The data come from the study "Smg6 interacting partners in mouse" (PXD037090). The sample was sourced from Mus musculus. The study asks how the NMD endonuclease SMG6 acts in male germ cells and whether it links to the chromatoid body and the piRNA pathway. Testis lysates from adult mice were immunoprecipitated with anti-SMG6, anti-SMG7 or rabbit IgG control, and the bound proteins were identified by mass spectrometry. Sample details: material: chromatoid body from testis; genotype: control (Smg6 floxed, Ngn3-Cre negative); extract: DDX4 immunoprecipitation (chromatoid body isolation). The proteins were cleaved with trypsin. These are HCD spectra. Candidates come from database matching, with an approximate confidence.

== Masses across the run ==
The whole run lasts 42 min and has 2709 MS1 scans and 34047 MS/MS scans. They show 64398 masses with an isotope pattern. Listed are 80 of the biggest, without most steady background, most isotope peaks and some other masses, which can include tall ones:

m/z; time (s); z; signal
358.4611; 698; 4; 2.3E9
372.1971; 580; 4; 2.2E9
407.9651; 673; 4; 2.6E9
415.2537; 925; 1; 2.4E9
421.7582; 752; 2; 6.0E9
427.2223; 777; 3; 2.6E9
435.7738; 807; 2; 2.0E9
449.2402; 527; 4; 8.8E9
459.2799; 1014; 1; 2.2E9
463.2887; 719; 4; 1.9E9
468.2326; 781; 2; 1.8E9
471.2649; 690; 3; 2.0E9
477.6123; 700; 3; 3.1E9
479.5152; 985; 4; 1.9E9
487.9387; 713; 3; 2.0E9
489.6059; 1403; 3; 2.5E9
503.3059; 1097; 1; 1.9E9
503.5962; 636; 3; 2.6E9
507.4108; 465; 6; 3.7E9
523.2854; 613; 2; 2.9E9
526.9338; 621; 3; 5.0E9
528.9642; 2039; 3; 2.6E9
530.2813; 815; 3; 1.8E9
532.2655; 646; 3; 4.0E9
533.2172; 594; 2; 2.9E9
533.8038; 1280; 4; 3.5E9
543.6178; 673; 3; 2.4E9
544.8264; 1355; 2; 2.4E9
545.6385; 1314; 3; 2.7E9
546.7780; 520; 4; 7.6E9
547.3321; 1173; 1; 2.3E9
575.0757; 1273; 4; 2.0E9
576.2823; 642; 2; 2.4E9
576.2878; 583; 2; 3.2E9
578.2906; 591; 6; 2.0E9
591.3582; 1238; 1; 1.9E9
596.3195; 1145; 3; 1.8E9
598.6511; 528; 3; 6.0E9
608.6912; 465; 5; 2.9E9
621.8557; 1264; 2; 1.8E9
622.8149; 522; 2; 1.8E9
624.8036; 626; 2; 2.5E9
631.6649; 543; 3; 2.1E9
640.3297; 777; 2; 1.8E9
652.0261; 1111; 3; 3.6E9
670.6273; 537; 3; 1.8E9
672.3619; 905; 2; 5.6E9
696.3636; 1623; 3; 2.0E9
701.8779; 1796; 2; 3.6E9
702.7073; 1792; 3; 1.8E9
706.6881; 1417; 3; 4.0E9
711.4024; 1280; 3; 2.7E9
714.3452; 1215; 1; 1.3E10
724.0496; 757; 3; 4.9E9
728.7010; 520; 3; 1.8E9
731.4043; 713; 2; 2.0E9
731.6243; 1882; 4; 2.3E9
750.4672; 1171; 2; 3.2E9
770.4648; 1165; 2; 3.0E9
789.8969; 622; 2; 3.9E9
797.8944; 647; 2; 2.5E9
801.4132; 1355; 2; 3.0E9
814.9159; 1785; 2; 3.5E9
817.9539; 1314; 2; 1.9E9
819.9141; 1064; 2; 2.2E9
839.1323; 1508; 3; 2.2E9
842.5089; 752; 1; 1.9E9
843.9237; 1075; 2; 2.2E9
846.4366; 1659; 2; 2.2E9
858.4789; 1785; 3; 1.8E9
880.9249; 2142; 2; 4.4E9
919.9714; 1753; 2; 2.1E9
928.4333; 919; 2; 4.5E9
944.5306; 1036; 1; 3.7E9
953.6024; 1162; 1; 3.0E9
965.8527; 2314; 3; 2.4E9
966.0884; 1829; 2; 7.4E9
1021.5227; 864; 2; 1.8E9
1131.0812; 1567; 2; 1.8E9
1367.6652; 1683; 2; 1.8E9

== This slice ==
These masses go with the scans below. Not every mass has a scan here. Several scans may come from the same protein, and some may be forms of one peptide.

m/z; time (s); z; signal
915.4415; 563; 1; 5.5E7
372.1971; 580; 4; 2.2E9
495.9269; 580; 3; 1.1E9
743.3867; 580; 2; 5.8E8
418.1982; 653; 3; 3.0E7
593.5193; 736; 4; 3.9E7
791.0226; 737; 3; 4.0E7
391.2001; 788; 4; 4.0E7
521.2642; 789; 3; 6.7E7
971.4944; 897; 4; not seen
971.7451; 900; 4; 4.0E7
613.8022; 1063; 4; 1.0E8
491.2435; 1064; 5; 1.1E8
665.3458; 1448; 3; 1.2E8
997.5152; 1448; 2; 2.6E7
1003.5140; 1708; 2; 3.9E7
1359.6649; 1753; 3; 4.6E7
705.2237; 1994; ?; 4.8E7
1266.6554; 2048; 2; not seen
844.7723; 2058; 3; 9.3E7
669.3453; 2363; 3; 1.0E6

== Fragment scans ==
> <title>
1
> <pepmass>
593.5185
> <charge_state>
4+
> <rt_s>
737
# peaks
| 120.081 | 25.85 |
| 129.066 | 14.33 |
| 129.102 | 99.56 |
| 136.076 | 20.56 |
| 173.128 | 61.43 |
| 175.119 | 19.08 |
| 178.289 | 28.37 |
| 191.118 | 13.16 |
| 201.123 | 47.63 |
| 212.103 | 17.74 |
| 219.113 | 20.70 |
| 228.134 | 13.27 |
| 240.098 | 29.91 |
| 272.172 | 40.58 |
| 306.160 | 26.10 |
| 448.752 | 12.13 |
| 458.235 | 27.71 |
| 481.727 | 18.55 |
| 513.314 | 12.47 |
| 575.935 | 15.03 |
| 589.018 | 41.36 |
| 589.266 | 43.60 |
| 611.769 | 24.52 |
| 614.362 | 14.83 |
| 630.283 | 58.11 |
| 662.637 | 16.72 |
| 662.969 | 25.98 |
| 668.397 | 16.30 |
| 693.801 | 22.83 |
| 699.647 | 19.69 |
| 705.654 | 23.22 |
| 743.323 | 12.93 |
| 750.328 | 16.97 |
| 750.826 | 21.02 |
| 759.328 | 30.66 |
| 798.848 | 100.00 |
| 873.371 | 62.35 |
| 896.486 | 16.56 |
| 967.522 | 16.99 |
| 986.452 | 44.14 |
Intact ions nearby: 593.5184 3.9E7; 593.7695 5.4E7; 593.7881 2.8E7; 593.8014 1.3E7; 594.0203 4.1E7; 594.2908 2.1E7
Assigned peaks: {"175.119": "y1 +R", "306.160": "y2 +M", "481.727": "y7++", "611.769": "y9++ +ME", "750.328": "y11++ +NY", "798.848": "y12++ +P", "662.637": "y16+++", "705.654": "y17+++ +E", "240.098": "b2-NH3", "589.018": "parent-H2O++++", "589.266": "parent-NH3++++", "120.081": "immonium F", "136.076": "immonium Y", "662.969": "y16+++ 13C", "750.826": "y11++ 13C"}
Proposed peptides:
* QQEGGFKPNYMENREQEMR, probability 0.99
From: Paraspeckle component 1 (Pspc1, Q8R326)

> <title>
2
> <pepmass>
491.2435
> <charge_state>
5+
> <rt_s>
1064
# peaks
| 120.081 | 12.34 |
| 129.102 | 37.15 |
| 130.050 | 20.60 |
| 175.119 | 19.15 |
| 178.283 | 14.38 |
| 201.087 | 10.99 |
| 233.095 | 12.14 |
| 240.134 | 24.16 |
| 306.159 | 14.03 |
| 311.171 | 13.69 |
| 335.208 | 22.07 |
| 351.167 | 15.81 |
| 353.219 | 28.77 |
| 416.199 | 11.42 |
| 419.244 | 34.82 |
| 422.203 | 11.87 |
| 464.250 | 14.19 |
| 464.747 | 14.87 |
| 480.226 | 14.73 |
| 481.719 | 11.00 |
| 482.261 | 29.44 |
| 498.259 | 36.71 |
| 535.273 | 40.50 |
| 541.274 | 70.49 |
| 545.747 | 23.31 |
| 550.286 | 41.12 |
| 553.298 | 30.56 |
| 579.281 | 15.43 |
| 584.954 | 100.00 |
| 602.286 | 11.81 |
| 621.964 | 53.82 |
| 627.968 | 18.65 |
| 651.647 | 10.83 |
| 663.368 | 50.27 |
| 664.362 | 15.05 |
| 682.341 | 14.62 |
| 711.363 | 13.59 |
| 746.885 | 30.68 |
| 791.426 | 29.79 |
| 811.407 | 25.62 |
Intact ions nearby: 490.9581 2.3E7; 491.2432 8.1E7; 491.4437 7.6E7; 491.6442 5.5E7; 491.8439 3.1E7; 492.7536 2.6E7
Assigned peaks: {"175.119": "y1 +R", "306.159": "y2 +M", "419.244": "y3 +L", "550.286": "y4 +M", "663.368": "y5 +L", "791.426": "y6 +Q", "464.747": "y7++ +H", "711.363": "y11++", "746.885": "y12++ +A", "498.259": "y12+++", "811.407": "y13++ +E", "541.274": "y13+++", "584.954": "y14+++ +M", "627.968": "y15+++ +E", "651.647": "y16+++ +A", "416.199": "b7++", "240.134": "b2-H2O", "353.219": "b3-H2O", "482.261": "b4-H2O", "553.298": "b5-H2O", "682.341": "b6-H2O", "201.087": "internal EA"}
Proposed peptides:
* EKLEAEMEAARHEHQLMLMR, probability 0.99
From: Paraspeckle component 1 (Pspc1, Q8R326)

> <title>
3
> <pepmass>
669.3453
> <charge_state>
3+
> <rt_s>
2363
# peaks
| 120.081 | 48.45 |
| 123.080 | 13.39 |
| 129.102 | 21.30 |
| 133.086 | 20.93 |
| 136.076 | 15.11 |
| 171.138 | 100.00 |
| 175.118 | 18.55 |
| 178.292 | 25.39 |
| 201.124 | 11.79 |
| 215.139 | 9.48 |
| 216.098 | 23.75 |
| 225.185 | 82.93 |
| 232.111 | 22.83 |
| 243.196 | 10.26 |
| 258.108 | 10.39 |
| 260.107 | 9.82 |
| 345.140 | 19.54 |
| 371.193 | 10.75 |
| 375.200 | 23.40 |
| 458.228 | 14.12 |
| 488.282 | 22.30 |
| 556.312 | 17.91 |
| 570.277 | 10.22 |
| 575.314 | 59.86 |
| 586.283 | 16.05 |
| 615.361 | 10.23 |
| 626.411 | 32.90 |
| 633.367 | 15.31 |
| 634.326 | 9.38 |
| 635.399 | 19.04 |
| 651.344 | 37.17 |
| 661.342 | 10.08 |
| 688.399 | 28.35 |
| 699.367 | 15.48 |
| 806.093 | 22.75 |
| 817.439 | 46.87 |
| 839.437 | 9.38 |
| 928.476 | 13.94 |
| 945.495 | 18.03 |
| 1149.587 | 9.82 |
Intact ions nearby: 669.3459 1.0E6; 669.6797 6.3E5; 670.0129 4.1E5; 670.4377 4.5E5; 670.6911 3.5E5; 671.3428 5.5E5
Assigned peaks: {"175.118": "y1 +R", "375.200": "y3 +AE", "488.282": "y4 +L", "575.314": "y5 +S", "688.399": "y6 +L", "817.439": "y7 +E", "945.495": "y8 +Q", "1149.587": "y10 +GF", "216.098": "b2 +SQ", "345.140": "b3 +E", "458.228": "b4 +L", "586.283": "b5 +Q", "699.367": "b6 +I", "928.476": "y8-NH3", "201.124": "internal IS", "258.108": "internal QE", "371.193": "internal QEL", "120.081": "immonium F"}
Proposed peptides:
* SQELQISAGFQELSLAER, probability 0.99
From: Piwi-like protein 1 (Piwil1, Q9JMB7)

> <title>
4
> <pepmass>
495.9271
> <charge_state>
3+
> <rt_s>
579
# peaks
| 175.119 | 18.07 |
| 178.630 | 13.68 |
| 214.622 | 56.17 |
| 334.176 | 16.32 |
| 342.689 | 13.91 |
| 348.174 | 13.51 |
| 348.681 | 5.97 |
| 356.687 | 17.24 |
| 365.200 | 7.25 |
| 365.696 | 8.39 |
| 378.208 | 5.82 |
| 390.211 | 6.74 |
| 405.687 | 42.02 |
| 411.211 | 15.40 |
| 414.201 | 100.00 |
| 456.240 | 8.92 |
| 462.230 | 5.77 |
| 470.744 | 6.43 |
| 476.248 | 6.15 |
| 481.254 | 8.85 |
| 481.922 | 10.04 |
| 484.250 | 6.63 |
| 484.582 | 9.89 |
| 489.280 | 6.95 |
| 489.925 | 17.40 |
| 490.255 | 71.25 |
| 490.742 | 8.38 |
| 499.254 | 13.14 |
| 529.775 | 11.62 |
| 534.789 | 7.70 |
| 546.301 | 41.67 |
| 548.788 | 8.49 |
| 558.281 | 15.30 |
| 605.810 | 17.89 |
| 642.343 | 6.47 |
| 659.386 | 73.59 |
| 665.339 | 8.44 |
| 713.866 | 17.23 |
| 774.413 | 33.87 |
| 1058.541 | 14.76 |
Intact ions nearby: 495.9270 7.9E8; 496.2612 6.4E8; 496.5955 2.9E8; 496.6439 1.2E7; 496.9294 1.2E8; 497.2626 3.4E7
Assigned peaks: {"175.119": "y1 +R", "390.211": "y3 +NT", "489.280": "y4 +V", "546.301": "y5 +G", "659.386": "y6 +L", "774.413": "y7 +D", "456.240": "y8++ +H", "1058.541": "y9 +F", "529.775": "y9++", "665.339": "y11++ +RD", "214.622": "b3++ +RRD", "356.687": "b5++ +FH", "414.201": "b6++ +D", "470.744": "b7++ +L", "499.254": "b8++ +G", "548.788": "b9++ +V", "605.810": "b10++ +N", "411.211": "b3-NH3", "558.281": "b4-NH3", "348.174": "b5-NH3++", "405.687": "b6-NH3++", "462.230": "b7-NH3++", "490.742": "b8-NH3++", "489.925": "parent-H2O+++", "490.255": "parent-NH3+++"}
Proposed peptides:
* RRDFHDLGVNTR, probability 0.99
From: Piwi-like protein 1 (Piwil1, Q9JMB7)

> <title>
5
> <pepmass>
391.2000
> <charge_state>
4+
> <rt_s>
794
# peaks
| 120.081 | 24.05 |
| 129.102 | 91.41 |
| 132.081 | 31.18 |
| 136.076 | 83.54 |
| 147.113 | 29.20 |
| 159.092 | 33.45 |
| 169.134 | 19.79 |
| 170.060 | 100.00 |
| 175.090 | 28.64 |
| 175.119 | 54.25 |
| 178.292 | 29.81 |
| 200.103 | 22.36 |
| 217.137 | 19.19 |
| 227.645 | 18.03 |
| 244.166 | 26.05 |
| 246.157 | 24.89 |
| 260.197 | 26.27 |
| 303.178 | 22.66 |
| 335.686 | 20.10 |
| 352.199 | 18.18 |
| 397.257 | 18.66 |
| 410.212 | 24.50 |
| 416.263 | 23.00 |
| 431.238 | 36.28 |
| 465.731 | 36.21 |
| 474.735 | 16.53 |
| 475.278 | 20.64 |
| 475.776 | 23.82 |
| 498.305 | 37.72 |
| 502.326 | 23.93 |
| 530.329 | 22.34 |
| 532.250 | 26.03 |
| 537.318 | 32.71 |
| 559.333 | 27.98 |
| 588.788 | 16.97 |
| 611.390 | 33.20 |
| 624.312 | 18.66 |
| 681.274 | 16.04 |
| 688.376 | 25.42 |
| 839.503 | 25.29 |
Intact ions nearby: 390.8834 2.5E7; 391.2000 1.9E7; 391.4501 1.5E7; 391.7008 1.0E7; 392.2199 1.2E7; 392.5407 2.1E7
Assigned peaks: {"175.119": "y1 +R", "303.178": "y2 +Q", "431.238": "y3 +Q", "559.333": "y4 +K", "688.376": "y5 +E", "410.212": "y6++ +M", "474.735": "y7++ +E", "532.250": "y8++ +D", "588.788": "y9++ +L", "624.312": "y10++ +A", "335.686": "y5-H2O++", "465.731": "y7-H2O++", "159.092": "immonium W"}
Proposed peptides:
* WKALDEMEKQQR, probability 0.99
From: Paraspeckle component 1 (Pspc1, Q8R326)

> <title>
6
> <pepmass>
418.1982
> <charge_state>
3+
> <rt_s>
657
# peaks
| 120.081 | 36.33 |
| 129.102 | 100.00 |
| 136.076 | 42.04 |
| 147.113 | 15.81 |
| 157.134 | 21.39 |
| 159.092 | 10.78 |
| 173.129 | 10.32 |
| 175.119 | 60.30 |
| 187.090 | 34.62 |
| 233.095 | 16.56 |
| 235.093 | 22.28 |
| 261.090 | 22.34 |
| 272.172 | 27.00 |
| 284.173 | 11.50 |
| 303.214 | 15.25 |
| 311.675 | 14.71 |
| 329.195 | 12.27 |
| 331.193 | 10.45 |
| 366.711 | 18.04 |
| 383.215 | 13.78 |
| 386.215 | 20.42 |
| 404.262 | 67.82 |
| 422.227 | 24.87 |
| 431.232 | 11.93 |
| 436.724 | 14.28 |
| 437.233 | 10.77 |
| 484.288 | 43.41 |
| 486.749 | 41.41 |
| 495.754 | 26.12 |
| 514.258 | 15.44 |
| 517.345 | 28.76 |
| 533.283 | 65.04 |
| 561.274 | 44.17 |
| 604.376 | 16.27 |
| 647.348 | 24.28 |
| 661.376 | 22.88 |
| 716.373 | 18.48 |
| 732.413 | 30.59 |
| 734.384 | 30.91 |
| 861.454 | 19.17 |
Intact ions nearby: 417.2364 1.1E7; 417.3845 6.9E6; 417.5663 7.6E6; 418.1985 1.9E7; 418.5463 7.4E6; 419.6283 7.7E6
Assigned peaks: {"175.119": "y1 +R", "272.172": "y2 +P", "386.215": "y3 +N", "533.283": "y4 +F", "661.376": "y5 +K", "331.193": "y5++", "732.413": "y6 +A", "366.711": "y6++", "861.454": "y7 +E", "431.232": "y7++", "495.754": "y8++ +E", "561.274": "y9++ +M", "422.227": "y7-H2O++", "486.749": "y8-H2O++", "235.093": "a2", "233.095": "internal ME-CO", "261.090": "internal ME", "120.081": "immonium F"}
Proposed peptides:
* MMEEAKFNPR, probability 0.99
From: Transcription elongation regulator 1 (Tcerg1, Q8CGF7)

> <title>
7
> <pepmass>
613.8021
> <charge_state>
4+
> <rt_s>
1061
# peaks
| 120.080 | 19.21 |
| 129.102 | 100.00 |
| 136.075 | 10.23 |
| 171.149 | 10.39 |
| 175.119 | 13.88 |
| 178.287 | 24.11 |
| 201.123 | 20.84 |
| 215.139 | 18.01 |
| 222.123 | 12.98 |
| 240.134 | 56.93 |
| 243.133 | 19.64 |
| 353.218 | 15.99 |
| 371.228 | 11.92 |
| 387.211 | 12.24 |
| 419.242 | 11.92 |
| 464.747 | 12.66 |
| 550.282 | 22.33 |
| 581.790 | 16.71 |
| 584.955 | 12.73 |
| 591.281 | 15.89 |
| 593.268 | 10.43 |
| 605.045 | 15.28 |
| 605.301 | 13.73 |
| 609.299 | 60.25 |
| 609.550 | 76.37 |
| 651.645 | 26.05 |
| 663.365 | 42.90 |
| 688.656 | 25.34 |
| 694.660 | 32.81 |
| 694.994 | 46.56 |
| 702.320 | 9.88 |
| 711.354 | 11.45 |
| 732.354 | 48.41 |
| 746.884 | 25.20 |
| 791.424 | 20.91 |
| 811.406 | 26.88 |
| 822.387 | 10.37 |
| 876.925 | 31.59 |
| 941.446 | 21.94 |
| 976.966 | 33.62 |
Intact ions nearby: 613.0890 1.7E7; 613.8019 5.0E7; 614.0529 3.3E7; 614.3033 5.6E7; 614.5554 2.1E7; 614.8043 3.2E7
Same neutral mass as scan 2, at another charge and at about the same time. The peaks in common include scan 2's y4, y5, y6, y7++, y12++, y13++, y14+++ and y16+++.
Assigned peaks: {"175.119": "y1 +R", "419.242": "y3 +LM", "550.282": "y4 +M", "663.365": "y5 +L", "791.424": "y6 +Q", "464.747": "y7++ +H", "746.884": "y12++", "811.406": "y13++ +E", "876.925": "y14++ +M", "584.955": "y14+++", "941.446": "y15++ +E", "976.966": "y16++ +A", "651.645": "y16+++", "694.660": "y17+++ +E", "732.354": "y18+++ +L", "371.228": "b3 +EKL", "240.134": "b2-H2O", "353.218": "b3-H2O", "822.387": "b14-H2O++", "609.299": "parent-H2O++++", "609.550": "parent-NH3++++", "215.139": "internal LE-CO", "243.133": "internal LE", "694.994": "y17+++ 13C"}
Proposed peptides:
* EKLEAEMEAARHEHQLMLMR, probability 0.99
From: Paraspeckle component 1 (Pspc1, Q8R326)

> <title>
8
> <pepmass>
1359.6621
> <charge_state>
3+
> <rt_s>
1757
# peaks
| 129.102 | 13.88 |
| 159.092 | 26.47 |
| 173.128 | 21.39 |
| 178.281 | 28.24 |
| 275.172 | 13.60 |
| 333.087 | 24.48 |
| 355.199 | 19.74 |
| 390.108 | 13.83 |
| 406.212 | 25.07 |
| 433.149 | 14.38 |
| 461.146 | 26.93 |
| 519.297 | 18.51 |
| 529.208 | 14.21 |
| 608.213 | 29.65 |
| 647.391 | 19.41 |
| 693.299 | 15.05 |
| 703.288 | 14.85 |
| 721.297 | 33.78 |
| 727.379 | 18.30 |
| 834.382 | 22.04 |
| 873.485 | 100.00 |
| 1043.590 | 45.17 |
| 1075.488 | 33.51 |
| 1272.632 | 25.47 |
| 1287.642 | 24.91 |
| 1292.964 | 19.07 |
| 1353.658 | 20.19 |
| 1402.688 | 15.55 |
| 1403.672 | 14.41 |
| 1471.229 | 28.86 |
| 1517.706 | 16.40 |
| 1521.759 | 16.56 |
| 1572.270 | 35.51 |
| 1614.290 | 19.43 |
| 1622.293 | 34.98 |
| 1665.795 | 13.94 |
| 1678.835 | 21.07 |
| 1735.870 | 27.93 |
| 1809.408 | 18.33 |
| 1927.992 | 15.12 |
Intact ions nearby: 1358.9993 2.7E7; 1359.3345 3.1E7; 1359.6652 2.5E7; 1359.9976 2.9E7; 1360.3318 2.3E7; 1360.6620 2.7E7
Assigned peaks: {"275.172": "y2 +QK", "406.212": "y3 +M", "519.297": "y4 +L", "647.391": "y5 +K", "873.485": "y7 +PE", "1043.590": "y9 +GL", "1402.688": "y12 +DED", "1517.706": "y13 +D", "1075.488": "y18++", "1622.293": "y28++", "1678.835": "y29++ +L", "333.087": "b3 +C(cam)GD", "390.108": "b4 +G", "461.146": "b5 +A", "608.213": "b6 +F", "721.297": "b7 +L", "834.382": "b8 +L", "1927.992": "b18", "129.102": "y1-H2O", "703.288": "b7-H2O", "433.149": "a5", "693.299": "a7", "1353.658": "parent-H2O+++", "355.199": "internal PEK", "727.379": "internal PEKLMQ"}
Proposed peptides:
* C(cam)GDGAFLLTTTPRPVIVEPMEQFDDEDGLPEKLMQK, probability 0.90
From: Paraspeckle component 1 (Pspc1, Q8R326)

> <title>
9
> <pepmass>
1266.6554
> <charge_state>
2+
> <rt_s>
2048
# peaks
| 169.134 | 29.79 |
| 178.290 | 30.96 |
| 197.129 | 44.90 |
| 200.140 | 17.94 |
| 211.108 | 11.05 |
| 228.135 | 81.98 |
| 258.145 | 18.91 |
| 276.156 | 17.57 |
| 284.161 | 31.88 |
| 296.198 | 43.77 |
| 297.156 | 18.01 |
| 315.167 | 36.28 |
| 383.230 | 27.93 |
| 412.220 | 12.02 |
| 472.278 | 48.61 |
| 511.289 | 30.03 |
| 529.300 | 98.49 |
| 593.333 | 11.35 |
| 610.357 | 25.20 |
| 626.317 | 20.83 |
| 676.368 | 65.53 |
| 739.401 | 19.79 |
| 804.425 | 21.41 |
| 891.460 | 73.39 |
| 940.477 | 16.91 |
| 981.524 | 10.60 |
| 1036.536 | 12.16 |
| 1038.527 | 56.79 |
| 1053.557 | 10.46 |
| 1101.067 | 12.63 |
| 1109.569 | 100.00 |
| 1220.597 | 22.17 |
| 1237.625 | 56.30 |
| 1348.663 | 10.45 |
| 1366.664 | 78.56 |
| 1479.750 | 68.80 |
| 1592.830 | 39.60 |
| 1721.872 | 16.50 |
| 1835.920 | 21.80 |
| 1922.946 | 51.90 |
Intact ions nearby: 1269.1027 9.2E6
Assigned peaks: {"276.156": "y2 +EK", "472.278": "y4 +PV", "529.300": "y5 +G", "676.368": "y6 +F", "804.425": "y7 +Q", "891.460": "y8 +S", "1038.527": "y9 +F", "1109.569": "y10 +A", "1237.625": "y11 +Q", "1366.664": "y12 +E", "1479.750": "y13 +L", "1592.830": "y14 +L", "1721.872": "y15 +E", "1835.920": "y16 +N", "1922.946": "y17 +S", "228.135": "b2 +NL", "315.167": "b3 +S", "412.220": "b4 +P", "511.289": "b5 +V", "610.357": "b6 +V", "940.477": "b9 +SNE", "1053.557": "b10 +L", "258.145": "y2-H2O", "1220.597": "y11-NH3", "1348.663": "y12-H2O", "1101.067": "y20-NH3++", "211.108": "b2-NH3", "297.156": "b3-H2O", "593.333": "b6-NH3", "1036.536": "b10-NH3", "200.140": "a2", "169.134": "internal PV-CO", "197.129": "internal PV", "284.161": "internal SPV", "296.198": "internal PVV", "383.230": "internal SPVV", "626.317": "internal PVVSNE"}
Proposed peptides:
* NLSPVVSNELLEQAFSQFGPVEK, probability 0.99
From: Paraspeckle component 1 (Pspc1, Q8R326)

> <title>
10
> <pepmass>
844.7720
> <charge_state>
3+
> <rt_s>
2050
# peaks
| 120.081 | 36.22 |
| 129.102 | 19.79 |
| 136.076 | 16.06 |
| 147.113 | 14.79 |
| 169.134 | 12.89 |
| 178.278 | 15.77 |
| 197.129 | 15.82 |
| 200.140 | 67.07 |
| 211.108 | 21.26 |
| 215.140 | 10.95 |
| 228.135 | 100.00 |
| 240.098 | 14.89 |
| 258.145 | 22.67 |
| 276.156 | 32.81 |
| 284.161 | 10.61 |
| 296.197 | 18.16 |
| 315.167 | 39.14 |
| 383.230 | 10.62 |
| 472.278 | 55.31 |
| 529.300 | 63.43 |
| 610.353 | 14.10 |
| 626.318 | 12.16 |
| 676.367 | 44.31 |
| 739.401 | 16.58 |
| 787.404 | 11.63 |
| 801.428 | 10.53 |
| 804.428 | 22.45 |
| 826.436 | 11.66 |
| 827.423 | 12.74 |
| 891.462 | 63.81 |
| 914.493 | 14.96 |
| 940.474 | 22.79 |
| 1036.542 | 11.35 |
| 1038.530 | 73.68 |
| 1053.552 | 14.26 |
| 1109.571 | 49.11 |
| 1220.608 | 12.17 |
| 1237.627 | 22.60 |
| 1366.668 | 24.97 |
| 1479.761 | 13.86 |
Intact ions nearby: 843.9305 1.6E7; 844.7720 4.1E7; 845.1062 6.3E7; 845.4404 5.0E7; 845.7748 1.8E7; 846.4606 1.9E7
Same neutral mass as scan 9, at another charge and at about the same time. Recurring here: that scan's y6, y7, y8, y9, y10, y11, y12 and y13.
Assigned peaks: {"147.113": "y1 +K", "276.156": "y2 +E", "472.278": "y4 +PV", "529.300": "y5 +G", "676.367": "y6 +F", "804.428": "y7 +Q", "891.462": "y8 +S", "1038.530": "y9 +F", "1109.571": "y10 +A", "1237.627": "y11 +Q", "1366.668": "y12 +E", "1479.761": "y13 +L", "228.135": "b2 +NL", "315.167": "b3 +S", "610.353": "b6 +PVV", "940.474": "b9 +SNE", "1053.552": "b10 +L", "129.102": "y1-H2O", "258.145": "y2-H2O", "787.404": "y7-NH3", "1220.608": "y11-NH3", "211.108": "b2-NH3", "1036.542": "b10-NH3", "200.140": "a2", "169.134": "internal PV-CO", "197.129": "internal PV", "284.161": "internal SPV", "296.197": "internal PVV", "383.230": "internal SPVV", "626.318": "internal PVVSNE", "120.081": "immonium F"}
Proposed peptides:
* NLSPVVSNELLEQAFSQFGPVEK, probability 0.99
From: Paraspeckle component 1 (Pspc1, Q8R326)

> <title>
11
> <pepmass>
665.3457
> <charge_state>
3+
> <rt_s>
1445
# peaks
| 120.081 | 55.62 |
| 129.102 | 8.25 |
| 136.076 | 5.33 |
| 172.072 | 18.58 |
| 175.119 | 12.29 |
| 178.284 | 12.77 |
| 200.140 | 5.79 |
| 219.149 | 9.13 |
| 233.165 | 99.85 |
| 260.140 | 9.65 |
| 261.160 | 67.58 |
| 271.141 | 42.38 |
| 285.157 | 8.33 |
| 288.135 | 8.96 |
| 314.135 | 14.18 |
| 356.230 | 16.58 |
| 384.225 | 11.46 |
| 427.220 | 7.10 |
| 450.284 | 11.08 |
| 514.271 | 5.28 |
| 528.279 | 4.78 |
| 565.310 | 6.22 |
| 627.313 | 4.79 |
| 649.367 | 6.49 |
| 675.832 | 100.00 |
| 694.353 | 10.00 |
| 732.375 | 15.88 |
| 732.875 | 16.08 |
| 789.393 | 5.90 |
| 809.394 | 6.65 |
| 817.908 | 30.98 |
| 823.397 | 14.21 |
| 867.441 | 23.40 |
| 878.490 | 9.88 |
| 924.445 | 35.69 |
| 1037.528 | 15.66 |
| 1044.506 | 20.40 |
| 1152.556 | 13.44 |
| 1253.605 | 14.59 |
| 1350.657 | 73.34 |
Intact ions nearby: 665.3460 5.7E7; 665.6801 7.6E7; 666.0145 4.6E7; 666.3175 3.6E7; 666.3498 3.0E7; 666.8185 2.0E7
Assigned peaks: {"175.119": "y1 +R", "450.284": "y3 +FK", "565.310": "y4 +D", "694.353": "y5 +E", "823.397": "y6 +E", "924.445": "y7 +T", "1037.528": "y8 +I", "1152.556": "y9 +D", "1253.605": "y10 +T", "1350.657": "y11 +P", "675.832": "y11++", "732.375": "y12++ +L", "789.393": "y13++ +N", "817.908": "y14++ +G", "867.441": "y15++ +V", "261.160": "b2 +LF", "809.394": "y14-NH3++", "514.271": "b5-NH3", "233.165": "a2", "172.072": "internal GN", "271.141": "internal VGN", "285.157": "internal GNL", "314.135": "internal PTD", "384.225": "internal VGNL", "427.220": "internal LPTD", "120.081": "immonium F", "732.875": "y12++ 13C"}
Proposed peptides:
* LFVGNLPTDITEEDFKR, probability 0.99
From: Paraspeckle component 1 (Pspc1, Q8R326)

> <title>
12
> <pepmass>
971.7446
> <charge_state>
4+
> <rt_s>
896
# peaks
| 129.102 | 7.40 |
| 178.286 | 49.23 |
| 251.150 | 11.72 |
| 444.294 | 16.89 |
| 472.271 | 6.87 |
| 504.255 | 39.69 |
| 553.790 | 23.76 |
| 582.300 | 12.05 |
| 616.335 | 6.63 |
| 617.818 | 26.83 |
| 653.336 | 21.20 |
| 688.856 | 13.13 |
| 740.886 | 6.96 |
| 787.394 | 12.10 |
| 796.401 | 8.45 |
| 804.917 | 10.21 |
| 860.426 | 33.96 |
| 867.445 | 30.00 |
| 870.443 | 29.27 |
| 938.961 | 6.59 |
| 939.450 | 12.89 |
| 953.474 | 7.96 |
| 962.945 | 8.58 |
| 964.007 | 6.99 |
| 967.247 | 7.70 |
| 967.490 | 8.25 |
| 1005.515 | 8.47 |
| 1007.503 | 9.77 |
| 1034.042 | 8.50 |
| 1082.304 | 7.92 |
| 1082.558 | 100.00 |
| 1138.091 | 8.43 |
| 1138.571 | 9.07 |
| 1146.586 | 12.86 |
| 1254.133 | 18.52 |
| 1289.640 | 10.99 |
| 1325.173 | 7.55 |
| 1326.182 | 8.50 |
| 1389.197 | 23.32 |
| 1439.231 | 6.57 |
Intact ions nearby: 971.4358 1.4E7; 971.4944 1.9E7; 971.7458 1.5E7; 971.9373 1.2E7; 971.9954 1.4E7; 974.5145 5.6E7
Assigned peaks: {"444.294": "y4", "616.335": "y6 +GD", "867.445": "y16++", "1005.515": "y18++ +YI", "1034.042": "y19++ +G", "1082.558": "y20++ +P", "1146.586": "y21++ +Q", "1254.133": "y23++ +SQ", "1289.640": "y24++ +A", "1325.173": "y25++ +A", "1389.197": "y27++ +GA", "870.443": "b8", "1007.503": "b9 +H", "504.255": "b9++", "553.790": "b10++ +V", "582.300": "b11++ +G", "617.818": "b12++ +A", "653.336": "b13++ +A", "688.856": "b14++ +A", "796.401": "b16++ +SQ", "860.426": "b17++ +Q", "1138.091": "y21-NH3++", "787.394": "b16-H2O++", "967.247": "parent-NH3++++", "967.490": "parent-NH3++++ 13C"}
Proposed peptides:
* ARGQETVQHVGAAASQQPGYIPPRPQQSPTEGDLVGR with an M+1 precursor, probability 0.90
From: Piwi-like protein 1 (Piwil1, Q9JMB7)

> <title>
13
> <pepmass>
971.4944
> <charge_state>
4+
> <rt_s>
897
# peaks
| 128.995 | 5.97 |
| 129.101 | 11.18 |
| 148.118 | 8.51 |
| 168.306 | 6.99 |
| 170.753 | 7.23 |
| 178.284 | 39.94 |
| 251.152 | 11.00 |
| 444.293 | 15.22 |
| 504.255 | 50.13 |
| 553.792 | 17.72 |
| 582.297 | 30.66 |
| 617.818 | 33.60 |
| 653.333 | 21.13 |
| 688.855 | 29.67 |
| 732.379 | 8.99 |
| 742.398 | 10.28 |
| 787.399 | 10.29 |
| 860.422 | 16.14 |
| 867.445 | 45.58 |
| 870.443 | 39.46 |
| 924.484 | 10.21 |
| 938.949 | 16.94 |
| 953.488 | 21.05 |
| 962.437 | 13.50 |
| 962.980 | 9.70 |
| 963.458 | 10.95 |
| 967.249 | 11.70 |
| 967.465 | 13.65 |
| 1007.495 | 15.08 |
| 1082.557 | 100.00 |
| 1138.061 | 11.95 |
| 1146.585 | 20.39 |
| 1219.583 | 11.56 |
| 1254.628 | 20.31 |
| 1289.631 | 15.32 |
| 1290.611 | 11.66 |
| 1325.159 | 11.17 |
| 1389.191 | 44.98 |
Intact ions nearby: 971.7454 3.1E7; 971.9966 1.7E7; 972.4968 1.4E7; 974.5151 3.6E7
Assigned peaks: {"444.293": "y4", "867.445": "y16++", "1082.557": "y20++", "1146.585": "y21++ +Q", "1289.631": "y24++ +ASQ", "1325.159": "y25++ +A", "1389.191": "y27++ +GA", "742.398": "b7", "870.443": "b8 +Q", "1007.495": "b9 +H", "504.255": "b9++", "553.792": "b10++ +V", "582.297": "b11++ +G", "617.818": "b12++ +A", "653.333": "b13++ +A", "688.855": "b14++ +A", "732.379": "b15++ +S", "860.422": "b17++ +QQ", "1138.061": "y21-NH3++", "787.399": "b16-H2O++", "967.249": "parent-NH3++++"}
Proposed peptides:
* ARGQETVQHVGAAASQQPGYIPPRPQQSPTEGDLVGR, probability 0.90
From: Piwi-like protein 1 (Piwil1, Q9JMB7)

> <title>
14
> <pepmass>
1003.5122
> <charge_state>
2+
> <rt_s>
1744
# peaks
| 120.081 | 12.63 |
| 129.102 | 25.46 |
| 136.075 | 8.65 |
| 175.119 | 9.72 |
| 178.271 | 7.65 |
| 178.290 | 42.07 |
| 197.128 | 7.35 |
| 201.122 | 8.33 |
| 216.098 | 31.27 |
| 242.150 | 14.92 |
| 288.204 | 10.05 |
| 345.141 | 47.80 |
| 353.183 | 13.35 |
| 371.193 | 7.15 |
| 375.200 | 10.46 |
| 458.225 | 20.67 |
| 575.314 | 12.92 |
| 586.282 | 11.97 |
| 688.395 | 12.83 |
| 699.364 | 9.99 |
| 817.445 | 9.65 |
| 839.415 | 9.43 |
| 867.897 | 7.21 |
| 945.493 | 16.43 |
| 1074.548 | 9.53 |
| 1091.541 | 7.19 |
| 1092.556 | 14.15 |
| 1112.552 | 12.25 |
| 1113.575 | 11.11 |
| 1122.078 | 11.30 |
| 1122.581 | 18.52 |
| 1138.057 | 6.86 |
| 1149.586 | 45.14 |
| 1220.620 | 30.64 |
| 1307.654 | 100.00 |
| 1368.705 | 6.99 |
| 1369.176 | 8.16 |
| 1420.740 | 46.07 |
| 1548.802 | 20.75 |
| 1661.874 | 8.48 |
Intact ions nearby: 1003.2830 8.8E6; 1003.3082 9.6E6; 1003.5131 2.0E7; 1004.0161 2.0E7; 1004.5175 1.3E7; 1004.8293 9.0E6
The same neutral mass as scan 3, in a different charge state, but 10 min earlier. Shared peaks include that scan's b6, y1, y3, y5, y6, y7, y8 and y10.
Assigned peaks: {"175.119": "y1 +R", "375.200": "y3 +AE", "575.314": "y5 +SL", "688.395": "y6 +L", "817.445": "y7 +E", "945.493": "y8 +Q", "1092.556": "y9 +F", "1149.586": "y10 +G", "1220.620": "y11 +A", "1307.654": "y12 +S", "1420.740": "y13 +I", "1548.802": "y14 +Q", "1661.874": "y15 +L", "216.098": "b2 +SQ", "345.141": "b3 +E", "458.225": "b4 +L", "586.282": "b5 +Q", "699.364": "b6 +I", "1074.548": "y9-H2O", "839.415": "b8-H2O", "201.122": "internal IS", "242.150": "internal LQ", "353.183": "internal QEL-H2O", "371.193": "internal QEL", "120.081": "immonium F"}
Proposed peptides:
* SQELQISAGFQELSLAER, probability 0.99
From: Piwi-like protein 1 (Piwil1, Q9JMB7)

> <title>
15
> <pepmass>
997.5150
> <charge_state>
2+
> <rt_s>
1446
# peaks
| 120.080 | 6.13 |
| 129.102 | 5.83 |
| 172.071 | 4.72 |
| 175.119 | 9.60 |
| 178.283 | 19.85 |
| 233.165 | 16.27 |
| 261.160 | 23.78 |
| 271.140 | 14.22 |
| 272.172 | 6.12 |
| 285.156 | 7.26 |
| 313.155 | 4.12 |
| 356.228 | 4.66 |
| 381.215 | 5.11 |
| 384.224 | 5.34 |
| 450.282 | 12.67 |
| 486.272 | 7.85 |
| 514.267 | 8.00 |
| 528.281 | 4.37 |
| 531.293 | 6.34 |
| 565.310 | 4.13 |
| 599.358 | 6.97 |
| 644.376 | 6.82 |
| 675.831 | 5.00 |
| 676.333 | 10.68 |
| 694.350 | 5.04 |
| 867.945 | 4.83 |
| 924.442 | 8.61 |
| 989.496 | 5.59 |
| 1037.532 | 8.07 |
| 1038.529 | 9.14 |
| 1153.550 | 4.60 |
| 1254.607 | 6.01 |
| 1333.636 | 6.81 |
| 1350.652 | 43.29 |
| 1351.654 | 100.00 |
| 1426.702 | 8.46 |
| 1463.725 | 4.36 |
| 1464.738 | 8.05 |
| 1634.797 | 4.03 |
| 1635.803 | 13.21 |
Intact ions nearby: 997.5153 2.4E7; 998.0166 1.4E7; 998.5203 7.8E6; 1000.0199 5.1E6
The same neutral mass as scan 11, in a different charge state and at about the same time. The peaks in common include that scan's y1, y3, y4, y5, y7, y8, y11 and y11++.
Assigned peaks: {"175.119": "y1 +R", "450.282": "y3 +FK", "565.310": "y4 +D", "694.350": "y5 +E", "924.442": "y7 +TE", "1037.532": "y8 +I", "1350.652": "y11 +PTD", "675.831": "y11++", "1463.725": "y12 +L", "1634.797": "y14 +GN", "261.160": "b2 +LF", "531.293": "b5 +VGN", "644.376": "b6 +L", "1333.636": "y11-NH3", "514.267": "b5-NH3", "233.165": "a2", "172.071": "internal GN", "271.140": "internal VGN", "285.156": "internal GNL", "384.224": "internal VGNL", "120.080": "immonium F", "1038.529": "y8 13C"}
Proposed peptides:
* LFVGNLPTDITEEDFKR, probability 0.99
From: Paraspeckle component 1 (Pspc1, Q8R326)

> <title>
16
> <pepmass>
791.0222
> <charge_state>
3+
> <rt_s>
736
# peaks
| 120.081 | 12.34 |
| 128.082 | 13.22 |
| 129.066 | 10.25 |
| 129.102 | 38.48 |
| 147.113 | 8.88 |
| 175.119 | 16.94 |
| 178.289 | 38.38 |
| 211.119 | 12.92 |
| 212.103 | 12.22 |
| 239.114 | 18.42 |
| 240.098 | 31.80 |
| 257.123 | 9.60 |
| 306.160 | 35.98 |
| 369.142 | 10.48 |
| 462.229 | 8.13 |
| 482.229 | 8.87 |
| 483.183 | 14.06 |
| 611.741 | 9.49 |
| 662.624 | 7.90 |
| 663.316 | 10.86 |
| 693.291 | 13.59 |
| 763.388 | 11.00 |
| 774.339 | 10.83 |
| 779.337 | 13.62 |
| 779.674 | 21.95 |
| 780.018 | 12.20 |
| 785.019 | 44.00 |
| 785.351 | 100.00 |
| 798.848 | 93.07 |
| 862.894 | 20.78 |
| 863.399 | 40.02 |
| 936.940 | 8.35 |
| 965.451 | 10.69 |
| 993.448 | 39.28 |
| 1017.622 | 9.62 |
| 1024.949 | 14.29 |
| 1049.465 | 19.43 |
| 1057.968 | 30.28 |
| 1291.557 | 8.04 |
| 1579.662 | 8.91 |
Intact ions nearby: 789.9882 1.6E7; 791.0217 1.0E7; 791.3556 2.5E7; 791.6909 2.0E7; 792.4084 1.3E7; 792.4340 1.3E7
Same neutral mass as scan 1, in a different charge state and at about the same time. Recurring here: that scan's y1, y2 and y12++.
Assigned peaks: {"175.119": "y1 +R", "306.160": "y2 +M", "693.291": "y10++", "798.848": "y12++ +PN", "862.894": "y13++ +K", "993.448": "y16++ +GGF", "1057.968": "y17++ +E", "257.123": "b2 +QQ", "1579.662": "y12-NH3", "1049.465": "y17-NH3++", "239.114": "b2-H2O", "240.098": "b2-NH3", "369.142": "b3-NH3", "483.183": "b5-NH3", "1024.949": "b17-NH3++", "785.019": "parent-H2O+++", "785.351": "parent-NH3+++", "212.103": "internal PN", "120.081": "immonium F", "863.399": "y13++ 13C"}
Proposed peptides:
* QQEGGFKPNYMENREQEMR, probability 0.90
From: Paraspeckle component 1 (Pspc1, Q8R326)

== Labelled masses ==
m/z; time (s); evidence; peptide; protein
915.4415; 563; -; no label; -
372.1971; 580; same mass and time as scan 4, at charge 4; RRDFHDLGVNTR; Piwil1
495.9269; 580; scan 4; RRDFHDLGVNTR; Piwil1
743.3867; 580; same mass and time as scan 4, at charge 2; RRDFHDLGVNTR; Piwil1
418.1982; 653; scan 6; MMEEAKFNPR; Tcerg1
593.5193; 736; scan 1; QQEGGFKPNYMENREQEMR; Pspc1
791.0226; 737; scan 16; QQEGGFKPNYMENREQEMR; Pspc1
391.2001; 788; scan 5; WKALDEMEKQQR; Pspc1
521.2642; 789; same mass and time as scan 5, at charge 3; WKALDEMEKQQR; Pspc1
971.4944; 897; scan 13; ARGQETVQHVGAAASQQPGYIPPRPQQSPTEGDLVGR; Piwil1
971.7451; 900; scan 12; ARGQETVQHVGAAASQQPGYIPPRPQQSPTEGDLVGR with an M+1 precursor; Piwil1
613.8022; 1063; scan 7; EKLEAEMEAARHEHQLMLMR; Pspc1
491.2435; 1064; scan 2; EKLEAEMEAARHEHQLMLMR; Pspc1
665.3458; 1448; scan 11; LFVGNLPTDITEEDFKR; Pspc1
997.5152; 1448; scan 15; LFVGNLPTDITEEDFKR; Pspc1
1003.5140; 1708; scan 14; SQELQISAGFQELSLAER; Piwil1
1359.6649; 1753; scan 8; C(cam)GDGAFLLTTTPRPVIVEPMEQFDDEDGLPEKLMQK; Pspc1
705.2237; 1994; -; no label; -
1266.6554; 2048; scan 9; NLSPVVSNELLEQAFSQFGPVEK; Pspc1
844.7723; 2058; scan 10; NLSPVVSNELLEQAFSQFGPVEK; Pspc1
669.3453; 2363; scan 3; SQELQISAGFQELSLAER; Piwil1

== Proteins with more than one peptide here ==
- Scans 1, 2, 5, 7, 8, 9, 10, 11, 15 and 16: 6 peptides of Paraspeckle component 1 (Pspc1, Q8R326). These scans cover residues 83-99, 161-183, 215-250, 278-289, 301-320 and 374-392 of its 523 residues.
- Scans 3, 4, 12, 13 and 14: 3 peptides of Piwi-like protein 1 (Piwil1, Q9JMB7). These scans cover residues 13-49, 63-80 and 84-95 of its 862 residues.